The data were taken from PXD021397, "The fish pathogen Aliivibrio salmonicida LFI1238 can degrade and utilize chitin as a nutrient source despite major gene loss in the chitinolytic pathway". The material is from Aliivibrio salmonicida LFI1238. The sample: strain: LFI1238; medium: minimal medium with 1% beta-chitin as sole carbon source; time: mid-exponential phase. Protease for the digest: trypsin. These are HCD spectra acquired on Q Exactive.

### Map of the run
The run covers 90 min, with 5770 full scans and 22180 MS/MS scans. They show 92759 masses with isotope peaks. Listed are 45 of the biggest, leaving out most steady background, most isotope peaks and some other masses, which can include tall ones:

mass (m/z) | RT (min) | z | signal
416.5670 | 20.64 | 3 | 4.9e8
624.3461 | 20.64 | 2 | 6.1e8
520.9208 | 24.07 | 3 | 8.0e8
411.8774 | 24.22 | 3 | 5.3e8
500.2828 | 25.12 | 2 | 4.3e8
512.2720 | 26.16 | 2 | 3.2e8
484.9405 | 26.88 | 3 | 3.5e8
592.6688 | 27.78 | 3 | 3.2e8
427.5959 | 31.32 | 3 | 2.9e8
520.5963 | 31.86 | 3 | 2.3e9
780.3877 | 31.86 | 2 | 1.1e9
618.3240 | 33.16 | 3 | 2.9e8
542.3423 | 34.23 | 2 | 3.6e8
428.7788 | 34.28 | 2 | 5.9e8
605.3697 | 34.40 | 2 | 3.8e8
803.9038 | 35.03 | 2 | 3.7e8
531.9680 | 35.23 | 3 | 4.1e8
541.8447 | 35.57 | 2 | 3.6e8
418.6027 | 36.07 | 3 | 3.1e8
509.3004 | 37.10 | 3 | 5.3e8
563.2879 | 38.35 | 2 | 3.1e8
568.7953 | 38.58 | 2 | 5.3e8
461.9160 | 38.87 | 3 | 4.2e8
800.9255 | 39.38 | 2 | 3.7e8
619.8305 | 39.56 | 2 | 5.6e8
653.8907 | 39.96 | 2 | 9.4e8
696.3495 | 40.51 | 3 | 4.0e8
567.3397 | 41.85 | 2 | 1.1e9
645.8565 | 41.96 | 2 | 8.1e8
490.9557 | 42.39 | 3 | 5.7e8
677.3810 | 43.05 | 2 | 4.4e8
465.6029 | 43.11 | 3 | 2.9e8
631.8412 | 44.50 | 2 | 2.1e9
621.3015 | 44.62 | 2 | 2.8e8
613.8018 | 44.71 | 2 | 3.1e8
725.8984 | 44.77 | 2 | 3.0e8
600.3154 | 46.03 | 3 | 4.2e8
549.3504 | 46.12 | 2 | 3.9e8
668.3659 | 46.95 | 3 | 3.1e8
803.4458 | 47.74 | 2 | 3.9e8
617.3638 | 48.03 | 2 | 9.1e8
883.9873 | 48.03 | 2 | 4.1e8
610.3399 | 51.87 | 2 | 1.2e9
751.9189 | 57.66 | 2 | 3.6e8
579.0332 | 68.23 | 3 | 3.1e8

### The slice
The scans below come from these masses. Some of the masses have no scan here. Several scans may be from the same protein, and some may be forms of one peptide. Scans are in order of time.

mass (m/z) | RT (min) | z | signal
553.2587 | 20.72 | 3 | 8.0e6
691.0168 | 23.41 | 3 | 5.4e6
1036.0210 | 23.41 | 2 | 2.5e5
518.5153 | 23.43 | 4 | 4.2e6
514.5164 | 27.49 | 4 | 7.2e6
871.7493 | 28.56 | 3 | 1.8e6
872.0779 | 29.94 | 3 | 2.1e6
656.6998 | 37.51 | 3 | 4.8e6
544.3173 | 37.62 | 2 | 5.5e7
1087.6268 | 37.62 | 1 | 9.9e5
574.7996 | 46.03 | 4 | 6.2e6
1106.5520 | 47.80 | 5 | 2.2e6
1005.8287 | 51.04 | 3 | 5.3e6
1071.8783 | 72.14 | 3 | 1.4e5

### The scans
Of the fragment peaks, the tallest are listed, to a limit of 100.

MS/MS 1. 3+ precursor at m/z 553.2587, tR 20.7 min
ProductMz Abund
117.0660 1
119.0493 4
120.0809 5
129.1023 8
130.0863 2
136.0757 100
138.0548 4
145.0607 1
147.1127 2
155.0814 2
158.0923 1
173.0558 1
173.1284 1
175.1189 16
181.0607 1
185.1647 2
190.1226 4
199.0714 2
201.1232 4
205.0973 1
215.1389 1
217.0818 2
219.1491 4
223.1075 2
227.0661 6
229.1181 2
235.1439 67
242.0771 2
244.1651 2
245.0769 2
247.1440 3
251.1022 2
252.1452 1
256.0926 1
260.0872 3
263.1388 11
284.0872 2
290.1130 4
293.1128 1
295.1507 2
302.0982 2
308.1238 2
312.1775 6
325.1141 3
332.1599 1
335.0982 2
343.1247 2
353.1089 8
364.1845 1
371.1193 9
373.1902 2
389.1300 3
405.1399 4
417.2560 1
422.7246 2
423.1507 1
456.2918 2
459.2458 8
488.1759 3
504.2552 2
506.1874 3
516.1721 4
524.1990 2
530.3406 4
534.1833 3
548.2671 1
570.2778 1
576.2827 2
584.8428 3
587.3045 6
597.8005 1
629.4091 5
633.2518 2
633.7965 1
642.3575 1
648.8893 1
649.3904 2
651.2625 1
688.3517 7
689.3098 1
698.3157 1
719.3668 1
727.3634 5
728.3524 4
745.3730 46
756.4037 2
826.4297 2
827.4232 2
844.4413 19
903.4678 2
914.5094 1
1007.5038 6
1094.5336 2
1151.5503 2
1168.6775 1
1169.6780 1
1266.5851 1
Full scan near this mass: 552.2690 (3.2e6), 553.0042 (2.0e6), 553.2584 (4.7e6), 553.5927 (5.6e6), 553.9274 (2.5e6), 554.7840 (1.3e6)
Leading candidate: YVEDGSYVGTQFHR - near certain
Source protein: Peptidyl-prolyl cis-trans isomerase (rotA, B6EIB9)
Peak assignments:
117.0660	GS-CO internal
120.0809	imm. F
136.0757	imm. Y
145.0607	GS internal
158.0923	y1-NH3
173.0558	DG internal
175.1189	y1
201.1232	VE-CO internal
217.0818	ED-CO internal
223.1075	SY-CO internal
227.0661	ED-H2O internal
229.1181	VE internal
235.1439	a2
242.0771	DGS-H2O internal
245.0769	ED internal
251.1022	SY internal
260.0872	DGS internal
263.1388	b2
284.0872	EDG-H2O internal
290.1130	GSY-H2O internal
295.1507	y2-NH3
302.0982	EDG internal
308.1238	GSY internal
312.1775	y2
364.1845	a3
373.1902	y6(2+)
389.1300	EDGS internal
422.7246	y7(2+)
423.1507	DGSY internal
459.2458	y3
504.2552	y8(2+)
570.2778	y4-NH3
576.2827	y10(2+)
587.3045	y4
633.2518	b6-H2O
633.7965	y11(2+)
651.2625	b6
688.3517	y5
689.3098	y12-H2O(2+)
698.3157	y12(2+)
727.3634	y6-H2O
728.3524	y6-NH3
745.3730	y6
826.4297	y7-H2O
844.4413	y7
1007.5038	y8
1094.5336	y9
1151.5503	y10
1266.5851	y11
Probable second peptide in the scan: VFIKPGTGNIVINKR/3 at m/z 552.67, with b2 247.1440, y3 417.2560, y4 530.3406, y5 629.4091, b9 914.5094, y11 1168.6775

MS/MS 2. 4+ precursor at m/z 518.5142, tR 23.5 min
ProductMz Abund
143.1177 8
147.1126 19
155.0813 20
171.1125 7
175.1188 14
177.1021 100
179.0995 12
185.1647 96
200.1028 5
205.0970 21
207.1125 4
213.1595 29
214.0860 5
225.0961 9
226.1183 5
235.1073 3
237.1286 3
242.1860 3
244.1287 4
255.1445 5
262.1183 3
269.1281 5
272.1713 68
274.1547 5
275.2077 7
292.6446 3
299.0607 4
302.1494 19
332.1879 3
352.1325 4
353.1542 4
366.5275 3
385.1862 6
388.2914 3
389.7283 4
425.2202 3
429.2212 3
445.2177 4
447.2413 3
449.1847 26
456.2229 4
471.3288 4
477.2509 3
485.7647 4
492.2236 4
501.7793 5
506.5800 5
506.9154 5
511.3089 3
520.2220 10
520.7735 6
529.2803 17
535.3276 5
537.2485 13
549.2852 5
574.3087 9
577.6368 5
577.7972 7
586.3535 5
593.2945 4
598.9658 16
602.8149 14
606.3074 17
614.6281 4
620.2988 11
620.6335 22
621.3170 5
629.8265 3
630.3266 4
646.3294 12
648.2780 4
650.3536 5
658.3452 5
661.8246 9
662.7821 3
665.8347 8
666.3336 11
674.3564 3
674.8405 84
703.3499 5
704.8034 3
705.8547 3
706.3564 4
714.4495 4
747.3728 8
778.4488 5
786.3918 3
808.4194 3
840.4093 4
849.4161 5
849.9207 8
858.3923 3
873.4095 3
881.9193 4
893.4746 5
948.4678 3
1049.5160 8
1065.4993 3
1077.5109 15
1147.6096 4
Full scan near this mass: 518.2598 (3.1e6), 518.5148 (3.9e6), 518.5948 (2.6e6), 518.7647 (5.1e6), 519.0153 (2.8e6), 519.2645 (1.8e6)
Leading candidate: VIPGFM(+15.99)AQGGGFDKDM(+15.99)LKK - near certain
Source protein: Peptidyl-prolyl cis-trans isomerase (rotA, B6EIB9)
Peak assignments:
147.1126	y1
185.1647	a2
213.1595	b2
262.1183	GGF internal
275.2077	y2
302.1494	PGF internal
352.1325	GFM(+15.99) internal
366.5275	y9(3+)
388.2914	y3
389.7283	y6(2+)
447.2413	y7(2+)
449.1847	PGFM(+15.99) internal
471.3288	y4-CH4SO
520.2220	PGFM(+15.99)A internal
520.7735	y8(2+)
535.3276	y4
549.2852	y9(2+)
574.3087	y11-CH4SO(2+)
577.7972	y10(2+)
586.3535	y5-CH4SO
606.3074	y11(2+)
620.2988	y17(3+)
620.6335	y17(3+) M+1
648.2780	PGFM(+15.99)AQ internal
650.3536	y5
661.8246	y12-NH3(2+)
705.8547	y13(2+)
706.3564	y13(2+) M+1
714.4495	y6-CH4SO
778.4488	y6
893.4746	y7
1147.6096	y11-CH4SO

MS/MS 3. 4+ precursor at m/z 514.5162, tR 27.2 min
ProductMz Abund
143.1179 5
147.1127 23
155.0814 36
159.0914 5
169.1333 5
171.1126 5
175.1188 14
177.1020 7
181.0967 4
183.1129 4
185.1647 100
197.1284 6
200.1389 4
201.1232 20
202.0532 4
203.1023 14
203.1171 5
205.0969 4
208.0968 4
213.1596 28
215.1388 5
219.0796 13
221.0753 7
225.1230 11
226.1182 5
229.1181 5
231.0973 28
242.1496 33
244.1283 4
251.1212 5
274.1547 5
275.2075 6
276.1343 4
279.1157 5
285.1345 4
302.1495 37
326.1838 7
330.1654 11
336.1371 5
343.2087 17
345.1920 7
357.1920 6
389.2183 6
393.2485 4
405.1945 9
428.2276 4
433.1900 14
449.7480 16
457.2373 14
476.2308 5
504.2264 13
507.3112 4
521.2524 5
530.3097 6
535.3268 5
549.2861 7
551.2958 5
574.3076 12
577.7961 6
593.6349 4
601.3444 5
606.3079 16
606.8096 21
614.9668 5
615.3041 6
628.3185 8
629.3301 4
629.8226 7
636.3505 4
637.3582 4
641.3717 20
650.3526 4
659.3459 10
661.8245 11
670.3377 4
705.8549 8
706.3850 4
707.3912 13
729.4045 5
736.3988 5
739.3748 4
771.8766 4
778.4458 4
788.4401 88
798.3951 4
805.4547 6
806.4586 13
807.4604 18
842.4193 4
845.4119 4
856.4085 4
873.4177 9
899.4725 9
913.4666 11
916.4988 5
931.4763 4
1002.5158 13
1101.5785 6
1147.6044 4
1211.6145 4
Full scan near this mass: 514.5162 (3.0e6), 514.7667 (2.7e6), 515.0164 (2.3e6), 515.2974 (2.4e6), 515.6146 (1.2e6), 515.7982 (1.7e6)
Compared with scan 2, the neutral mass is about 15.99 Da lighter. Shared peaks include that scan's y2, y4, y5, y6, y9(2+), y10(2+), y11(2+) and y13(2+). Moved by the same mass, divided by the ion's charge: scan 2's y17(3+) to 614.9668.
Leading candidate: VIPGFMAQGGGFDKDM(+15.99)LKK - near certain
Source protein: Peptidyl-prolyl cis-trans isomerase (rotA, B6EIB9)
Peak assignments:
147.1127	y1
185.1647	a2
213.1596	b2
275.2075	y2
302.1495	PGF internal
336.1371	GFM internal
389.2183	M(+15.99)LK internal
433.1900	PGFM internal
504.2264	PGFMA internal
535.3268	y4
549.2861	y9(2+)
574.3076	y11-CH4SO(2+)
577.7961	y10(2+)
606.3079	y11(2+)
606.8096	y11(2+) M+1
614.9668	y17(3+)
615.3041	y17(3+) M+1
650.3526	y5
661.8245	y12-NH3(2+)
670.3377	y12(2+)
705.8549	y13(2+)
778.4458	y6
873.4177	y16(2+)
1147.6044	y11-CH4SO
1211.6145	y11

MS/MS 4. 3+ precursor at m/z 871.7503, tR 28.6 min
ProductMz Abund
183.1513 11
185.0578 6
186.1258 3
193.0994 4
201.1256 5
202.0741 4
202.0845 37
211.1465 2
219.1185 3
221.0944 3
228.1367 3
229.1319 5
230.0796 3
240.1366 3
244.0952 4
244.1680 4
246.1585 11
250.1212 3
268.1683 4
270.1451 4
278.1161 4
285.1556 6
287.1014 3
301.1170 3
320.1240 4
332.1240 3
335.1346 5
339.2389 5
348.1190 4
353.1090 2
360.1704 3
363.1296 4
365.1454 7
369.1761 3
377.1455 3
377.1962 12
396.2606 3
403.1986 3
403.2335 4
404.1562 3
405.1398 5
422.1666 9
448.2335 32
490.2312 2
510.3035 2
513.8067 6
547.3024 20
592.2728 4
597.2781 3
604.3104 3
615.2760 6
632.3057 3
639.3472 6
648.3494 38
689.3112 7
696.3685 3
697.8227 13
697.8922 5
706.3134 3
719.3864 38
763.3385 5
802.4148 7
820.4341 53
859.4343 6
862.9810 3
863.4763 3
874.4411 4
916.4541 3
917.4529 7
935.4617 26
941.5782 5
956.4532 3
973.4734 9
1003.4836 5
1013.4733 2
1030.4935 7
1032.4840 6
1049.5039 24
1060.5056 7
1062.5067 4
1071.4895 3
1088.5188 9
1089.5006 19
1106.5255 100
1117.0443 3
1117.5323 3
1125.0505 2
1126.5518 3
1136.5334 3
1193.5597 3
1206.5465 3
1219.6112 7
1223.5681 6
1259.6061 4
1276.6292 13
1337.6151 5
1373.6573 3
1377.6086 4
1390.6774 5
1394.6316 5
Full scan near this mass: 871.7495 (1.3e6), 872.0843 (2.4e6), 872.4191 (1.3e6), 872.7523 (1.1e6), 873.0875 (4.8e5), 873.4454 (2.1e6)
Leading candidate: SNYGPIKNEGYNGLGNDTATVAMAR - near certain
Source protein: Peptidyl-prolyl cis-trans isomerase (rotA, B6EIB9)
Peak assignments:
185.0578	b2-NH3
202.0845	b2
229.1319	y2-NH3
246.1585	y2
285.1556	NGL internal
335.1346	NYG internal
339.2389	PIK internal
348.1190	b3-NH3
360.1704	y3-NH3
365.1454	b3
377.1962	y3
396.2606	GPIK internal
403.1986	TVAM internal
404.1562	b4-H2O
405.1398	b4-NH3
422.1666	b4
448.2335	y4
547.3024	y5
604.3104	a6
615.2760	b6-NH3
632.3057	b6
639.3472	PIKNEG internal
648.3494	y6
689.3112	b13-NH3(2+)
697.8227	b13(2+)
719.3864	y7
820.4341	y8
874.4411	b8
917.4529	y9-H2O
935.4617	y9
1003.4836	b9
1032.4840	y10-NH3
1049.5039	y10
1060.5056	b10
1088.5188	y11-H2O
1089.5006	y11-NH3
1106.5255	y11
1125.0505	y22(2+)
1206.5465	b11-NH3
1219.6112	y12
1223.5681	b11
1259.6061	y13-NH3
1276.6292	y13
1337.6151	b12
1373.6573	y14-NH3
1377.6086	b13-NH3
1390.6774	y14
1394.6316	b13

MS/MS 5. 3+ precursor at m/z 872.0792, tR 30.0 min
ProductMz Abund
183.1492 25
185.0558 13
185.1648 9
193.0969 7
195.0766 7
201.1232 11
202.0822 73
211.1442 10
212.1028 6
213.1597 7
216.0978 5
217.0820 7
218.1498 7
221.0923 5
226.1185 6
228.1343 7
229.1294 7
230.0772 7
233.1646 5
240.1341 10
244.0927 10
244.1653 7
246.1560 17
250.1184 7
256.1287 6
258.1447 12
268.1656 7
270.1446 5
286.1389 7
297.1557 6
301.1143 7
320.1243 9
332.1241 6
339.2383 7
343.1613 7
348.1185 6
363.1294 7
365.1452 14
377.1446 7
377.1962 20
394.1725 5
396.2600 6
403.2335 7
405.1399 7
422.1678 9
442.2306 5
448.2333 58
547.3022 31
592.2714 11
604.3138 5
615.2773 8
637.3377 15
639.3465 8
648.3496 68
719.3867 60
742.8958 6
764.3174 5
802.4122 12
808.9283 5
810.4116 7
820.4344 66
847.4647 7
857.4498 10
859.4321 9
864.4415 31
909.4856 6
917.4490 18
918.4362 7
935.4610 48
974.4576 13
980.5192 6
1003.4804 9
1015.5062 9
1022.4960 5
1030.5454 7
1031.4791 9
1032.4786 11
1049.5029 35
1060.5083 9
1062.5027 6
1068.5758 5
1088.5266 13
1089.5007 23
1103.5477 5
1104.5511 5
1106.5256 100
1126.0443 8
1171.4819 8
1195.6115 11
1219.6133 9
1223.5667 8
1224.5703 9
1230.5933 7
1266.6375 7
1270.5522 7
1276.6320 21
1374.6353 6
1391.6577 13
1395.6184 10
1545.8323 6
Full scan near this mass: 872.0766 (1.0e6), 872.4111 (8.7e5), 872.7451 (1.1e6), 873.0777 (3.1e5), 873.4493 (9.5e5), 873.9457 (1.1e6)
Against scan 4, the neutral mass is about 0.99 Da heavier. Recurring here: scan 4's y6, y7, y8, y9, y10, y11, y12 and y13. Shifted by that mass: that scan's b13 to 1395.6184, y14 to 1391.6577.
Leading candidate: SNYGPIKNEGYN(+0.98)GLGNDTATVAMAR - near certain
Source protein: Peptidyl-prolyl cis-trans isomerase (rotA, B6EIB9)
Peak assignments:
183.1492	PI-CO internal
185.0558	b2-NH3
193.0969	YG-CO internal
201.1232	TV internal
202.0822	b2
211.1442	PI internal
216.0978	NE-CO internal
217.0820	DT internal
221.0923	YG internal
228.1343	GLG internal
229.1294	y2-NH3
230.0772	ND internal
244.0927	NE internal
246.1560	y2
268.1656	GPI internal
286.1389	N(+0.98)GL internal
301.1143	NEG internal
339.2383	PIK internal
343.1613	N(+0.98)GLG internal
348.1185	b3-NH3
365.1452	b3
377.1962	y3
394.1725	a4
396.2600	GPIK internal
405.1399	b4-NH3
422.1678	b4
448.2333	y4
547.3022	y5
615.2773	b6-NH3
639.3465	PIKNEG internal
648.3496	y6
719.3867	y7
820.4344	y8
917.4490	y9-H2O
918.4362	y9-NH3
935.4610	y9
1003.4804	b9
1032.4786	y10-NH3
1049.5029	y10
1060.5083	b10
1089.5007	y11-NH3
1106.5256	y11
1219.6133	y12
1223.5667	b11
1224.5703	b11 M+1
1276.6320	y13
1374.6353	y14-NH3
1391.6577	y14
1395.6184	b13

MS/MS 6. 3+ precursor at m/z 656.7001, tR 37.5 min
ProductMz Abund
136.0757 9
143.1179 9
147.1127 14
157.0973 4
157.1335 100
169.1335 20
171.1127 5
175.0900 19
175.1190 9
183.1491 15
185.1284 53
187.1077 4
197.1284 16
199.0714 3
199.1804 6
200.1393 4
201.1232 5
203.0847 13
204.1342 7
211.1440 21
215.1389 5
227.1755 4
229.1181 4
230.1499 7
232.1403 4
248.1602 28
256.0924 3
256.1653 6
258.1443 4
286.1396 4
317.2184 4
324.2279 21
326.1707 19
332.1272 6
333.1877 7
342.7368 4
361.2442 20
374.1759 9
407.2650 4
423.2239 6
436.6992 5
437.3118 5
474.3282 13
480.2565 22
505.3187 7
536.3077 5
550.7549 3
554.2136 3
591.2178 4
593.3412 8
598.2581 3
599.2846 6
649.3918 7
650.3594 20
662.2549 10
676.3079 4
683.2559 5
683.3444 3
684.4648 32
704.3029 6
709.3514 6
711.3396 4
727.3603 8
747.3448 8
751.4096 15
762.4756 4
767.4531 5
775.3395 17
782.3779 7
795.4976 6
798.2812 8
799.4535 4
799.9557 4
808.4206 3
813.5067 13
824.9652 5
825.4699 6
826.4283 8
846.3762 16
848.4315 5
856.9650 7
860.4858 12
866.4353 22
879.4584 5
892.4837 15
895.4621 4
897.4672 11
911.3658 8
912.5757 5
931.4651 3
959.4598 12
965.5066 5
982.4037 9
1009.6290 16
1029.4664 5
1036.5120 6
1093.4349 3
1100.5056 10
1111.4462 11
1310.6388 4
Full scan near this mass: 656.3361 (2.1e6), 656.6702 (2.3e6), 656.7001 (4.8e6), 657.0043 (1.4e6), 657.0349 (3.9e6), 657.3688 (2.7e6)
Leading candidate: ALAN(+0.98)GM(+15.99)RDIPVEPIIITK - very likely
Source protein: Peptidyl-prolyl cis-trans isomerase (rotA, B6EIB9)
Peak assignments:
147.1127	y1
157.1335	a2
185.1284	b2
230.1499	y2-H2O
248.1602	y2
256.1653	b3
324.2279	PII internal
326.1707	DIP internal
342.7368	y6(2+)
361.2442	y3
423.2239	PVEP internal
437.3118	PIII internal
474.3282	y4
505.3187	y9(2+)
536.3077	PVEPI internal
649.3918	PVEPII internal
684.4648	y6
767.4531	y14-CH4SO(2+)
782.3779	b8-CH4SO
795.4976	y7-H2O
799.4535	y14(2+)
799.9557	y14(2+) M+1
813.5067	y7
824.9652	y15-CH4SO(2+)
825.4699	y15-CH4SO(2+) M+1
846.3762	b8
856.9650	y15(2+)
860.4858	y16-CH4SO(2+)
892.4837	y16(2+)
895.4621	b9-CH4SO
912.5757	y8
931.4651	a9
959.4598	b9
1009.6290	y9

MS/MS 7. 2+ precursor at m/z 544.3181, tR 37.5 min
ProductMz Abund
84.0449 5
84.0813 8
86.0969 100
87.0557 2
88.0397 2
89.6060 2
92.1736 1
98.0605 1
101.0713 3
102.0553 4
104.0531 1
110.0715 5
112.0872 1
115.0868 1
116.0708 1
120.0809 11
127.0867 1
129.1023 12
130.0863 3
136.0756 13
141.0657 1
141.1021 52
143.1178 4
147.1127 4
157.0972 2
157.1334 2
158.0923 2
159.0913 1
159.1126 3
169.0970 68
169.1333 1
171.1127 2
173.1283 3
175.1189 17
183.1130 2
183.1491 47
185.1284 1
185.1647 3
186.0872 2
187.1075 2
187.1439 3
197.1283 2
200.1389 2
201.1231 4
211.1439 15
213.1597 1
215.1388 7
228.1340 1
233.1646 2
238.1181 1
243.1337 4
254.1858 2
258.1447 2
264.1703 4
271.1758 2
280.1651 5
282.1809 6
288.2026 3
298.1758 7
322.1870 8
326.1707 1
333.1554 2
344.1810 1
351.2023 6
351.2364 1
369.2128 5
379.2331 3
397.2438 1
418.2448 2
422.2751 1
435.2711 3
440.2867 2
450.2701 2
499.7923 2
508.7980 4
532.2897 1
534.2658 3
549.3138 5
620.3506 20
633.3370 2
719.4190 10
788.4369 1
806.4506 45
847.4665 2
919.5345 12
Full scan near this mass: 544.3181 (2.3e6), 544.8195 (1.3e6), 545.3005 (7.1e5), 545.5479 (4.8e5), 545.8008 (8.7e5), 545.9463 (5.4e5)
Leading candidate: APISVANFIR - near certain
Source protein: Peptidyl-prolyl cis-trans isomerase (rotA, B6EIB9)
Peak assignments:
86.0969	imm. L/I
87.0557	imm. N
112.0872	imm. R-NH3
120.0809	imm. F
141.1021	a2
143.1178	VA-CO internal
158.0923	y1-NH3
159.1126	SV-CO internal
169.0970	b2
171.1127	VA internal
173.1283	IS-CO internal
175.1189	y1
183.1130	IS-H2O internal
183.1491	PI-CO internal
186.0872	AN internal
187.1075	SV internal
201.1231	IS internal
211.1439	PI internal
254.1858	a3
258.1447	SVA internal
264.1703	b3-H2O
271.1758	y2-NH3
280.1651	PIS-H2O internal
282.1809	b3
288.2026	y2
298.1758	PIS internal
333.1554	ANF internal
351.2023	b4-H2O
369.2128	b4
397.2438	PISV internal
418.2448	y3-NH3
435.2711	y3
450.2701	b5-H2O
499.7923	y9-H2O(2+)
508.7980	y9(2+)
532.2897	y4-NH3
549.3138	y4
620.3506	y5
719.4190	y6
788.4369	y7-H2O
806.4506	y7
919.5345	y8

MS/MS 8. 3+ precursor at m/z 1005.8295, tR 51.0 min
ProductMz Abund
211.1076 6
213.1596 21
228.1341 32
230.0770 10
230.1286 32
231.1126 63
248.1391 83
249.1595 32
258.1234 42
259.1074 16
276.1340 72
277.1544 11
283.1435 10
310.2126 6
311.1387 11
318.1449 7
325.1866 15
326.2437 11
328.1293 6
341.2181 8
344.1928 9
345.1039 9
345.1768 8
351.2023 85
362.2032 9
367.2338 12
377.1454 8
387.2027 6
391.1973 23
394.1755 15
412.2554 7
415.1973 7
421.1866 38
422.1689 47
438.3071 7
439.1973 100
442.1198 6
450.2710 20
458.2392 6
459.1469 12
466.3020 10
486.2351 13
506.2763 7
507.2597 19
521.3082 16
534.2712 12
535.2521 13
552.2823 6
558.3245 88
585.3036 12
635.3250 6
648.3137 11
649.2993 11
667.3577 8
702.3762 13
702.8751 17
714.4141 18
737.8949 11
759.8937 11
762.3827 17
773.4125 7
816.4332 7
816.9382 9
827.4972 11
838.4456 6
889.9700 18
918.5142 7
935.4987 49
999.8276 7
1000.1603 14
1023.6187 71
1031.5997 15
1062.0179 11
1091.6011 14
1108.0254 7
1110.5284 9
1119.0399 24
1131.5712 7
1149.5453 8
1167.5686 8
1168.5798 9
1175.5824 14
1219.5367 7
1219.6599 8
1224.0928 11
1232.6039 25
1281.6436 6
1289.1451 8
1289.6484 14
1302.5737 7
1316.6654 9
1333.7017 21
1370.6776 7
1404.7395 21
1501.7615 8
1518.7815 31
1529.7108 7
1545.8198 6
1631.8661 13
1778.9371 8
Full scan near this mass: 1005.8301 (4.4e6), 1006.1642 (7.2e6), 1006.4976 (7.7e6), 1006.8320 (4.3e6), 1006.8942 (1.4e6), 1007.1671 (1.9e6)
Leading candidate: QFYINLNDNDFLNANQRPPGYAVFGK - near certain
Source protein: Peptidyl-prolyl cis-trans isomerase (rotA, B6EIB9)
Peak assignments:
228.1341	IN internal
230.0770	ND internal
248.1391	a2
249.1595	YI-CO internal
258.1234	b2-H2O
259.1074	b2-NH3
276.1340	b2
277.1544	YI internal
283.1435	FY-CO internal
311.1387	FY internal
318.1449	PGY internal
341.2181	INL internal
345.1039	DND internal
351.2023	y3
377.1454	NDF internal
391.1973	YIN internal
415.1973	PPGY internal
421.1866	b3-H2O
422.1689	b3-NH3
439.1973	b3
450.2710	y4
459.1469	NDND internal
486.2351	PPGYA internal
521.3082	y5
534.2712	b4-H2O
535.2521	b4-NH3
552.2823	b4
585.3036	PPGYAV internal
648.3137	b5-H2O
649.2993	b5-NH3
667.3577	y12(2+)
702.8751	y13(2+)
759.8937	y14(2+)
762.3827	b6-NH3
816.4332	y15(2+)
816.9382	y15(2+) M+1
838.4456	y8
889.9700	y16(2+)
935.4987	y9
999.8276	precursor-H2O(3+)
1000.1603	precursor-NH3(3+)
1062.0179	y19(2+)
1091.6011	y10
1110.5284	y20-NH3(2+)
1119.0399	y20(2+)
1175.5824	y21(2+)
1219.5367	b10-H2O
1219.6599	y11
1224.0928	y22-NH3(2+)
1232.6039	y22(2+)
1289.1451	y23(2+)
1289.6484	y23(2+) M+1
1316.6654	y12-NH3
1333.7017	y12
1370.6776	y24(2+)
1404.7395	y13
1501.7615	y14-NH3
1518.7815	y14
1631.8661	y15
1778.9371	y16
Probable second peptide in the scan: VIIAGAGGAAHLPGM(+15.99)AAAFTSIPVLGVPVQSK/3 at m/z 1006.23, with b2 213.1596, b3 326.2437, y3 362.2032, y5 558.3245, y7 714.4141, y8 827.4972, b11 918.5142, y10 1023.6187, b12 1031.5997, b18 1545.8198

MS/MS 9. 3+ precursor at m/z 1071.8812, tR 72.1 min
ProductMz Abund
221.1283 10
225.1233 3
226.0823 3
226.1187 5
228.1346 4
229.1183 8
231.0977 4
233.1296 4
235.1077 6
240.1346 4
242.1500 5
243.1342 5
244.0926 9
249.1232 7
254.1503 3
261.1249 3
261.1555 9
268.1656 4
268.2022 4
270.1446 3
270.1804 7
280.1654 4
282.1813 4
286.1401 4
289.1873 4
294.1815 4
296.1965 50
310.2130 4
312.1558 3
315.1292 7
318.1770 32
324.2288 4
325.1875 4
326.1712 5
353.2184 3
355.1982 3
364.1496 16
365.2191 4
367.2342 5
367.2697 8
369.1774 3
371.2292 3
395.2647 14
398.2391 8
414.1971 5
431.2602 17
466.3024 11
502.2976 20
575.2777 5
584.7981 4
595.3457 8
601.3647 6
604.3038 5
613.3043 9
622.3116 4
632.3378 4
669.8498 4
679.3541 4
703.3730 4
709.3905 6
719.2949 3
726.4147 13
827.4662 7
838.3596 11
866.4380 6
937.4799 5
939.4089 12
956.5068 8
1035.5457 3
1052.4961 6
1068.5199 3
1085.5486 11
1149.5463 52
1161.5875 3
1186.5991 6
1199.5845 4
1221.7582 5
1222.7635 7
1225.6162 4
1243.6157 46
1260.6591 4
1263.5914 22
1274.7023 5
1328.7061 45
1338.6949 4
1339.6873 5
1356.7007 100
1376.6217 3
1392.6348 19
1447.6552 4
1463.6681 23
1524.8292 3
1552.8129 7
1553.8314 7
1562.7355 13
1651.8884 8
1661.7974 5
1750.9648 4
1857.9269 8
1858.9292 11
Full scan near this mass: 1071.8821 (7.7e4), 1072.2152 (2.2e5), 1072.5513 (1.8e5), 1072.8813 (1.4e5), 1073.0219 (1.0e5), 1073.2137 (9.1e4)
Leading candidate: no confident match

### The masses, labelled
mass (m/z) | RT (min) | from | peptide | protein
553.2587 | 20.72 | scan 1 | YVEDGSYVGTQFHR | rotA
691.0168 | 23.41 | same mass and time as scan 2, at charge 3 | VIPGFM(+15.99)AQGGGFDKDM(+15.99)LKK | rotA
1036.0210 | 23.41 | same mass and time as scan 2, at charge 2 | VIPGFM(+15.99)AQGGGFDKDM(+15.99)LKK | rotA
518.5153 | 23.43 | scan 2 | VIPGFM(+15.99)AQGGGFDKDM(+15.99)LKK | rotA
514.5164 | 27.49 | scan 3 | VIPGFMAQGGGFDKDM(+15.99)LKK | rotA
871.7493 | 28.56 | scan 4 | SNYGPIKNEGYNGLGNDTATVAMAR | rotA
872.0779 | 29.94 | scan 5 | SNYGPIKNEGYN(+0.98)GLGNDTATVAMAR | rotA
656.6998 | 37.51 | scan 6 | ALAN(+0.98)GM(+15.99)RDIPVEPIIITK | rotA
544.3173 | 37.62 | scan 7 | APISVANFIR | rotA
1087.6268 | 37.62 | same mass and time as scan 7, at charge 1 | APISVANFIR | rotA
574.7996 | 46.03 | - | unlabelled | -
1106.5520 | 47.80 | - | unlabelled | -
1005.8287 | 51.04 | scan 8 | QFYINLNDNDFLNANQRPPGYAVFGK | rotA
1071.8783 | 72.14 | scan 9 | unlabelled | -

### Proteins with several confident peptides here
- Scans 1, 2, 3, 4, 5, 6, 7 and 8: 6 peptides of Peptidyl-prolyl cis-trans isomerase (rotA, B6EIB9). These scans cover residues 43-110, 120-145 and 163-180 of its 185 residues.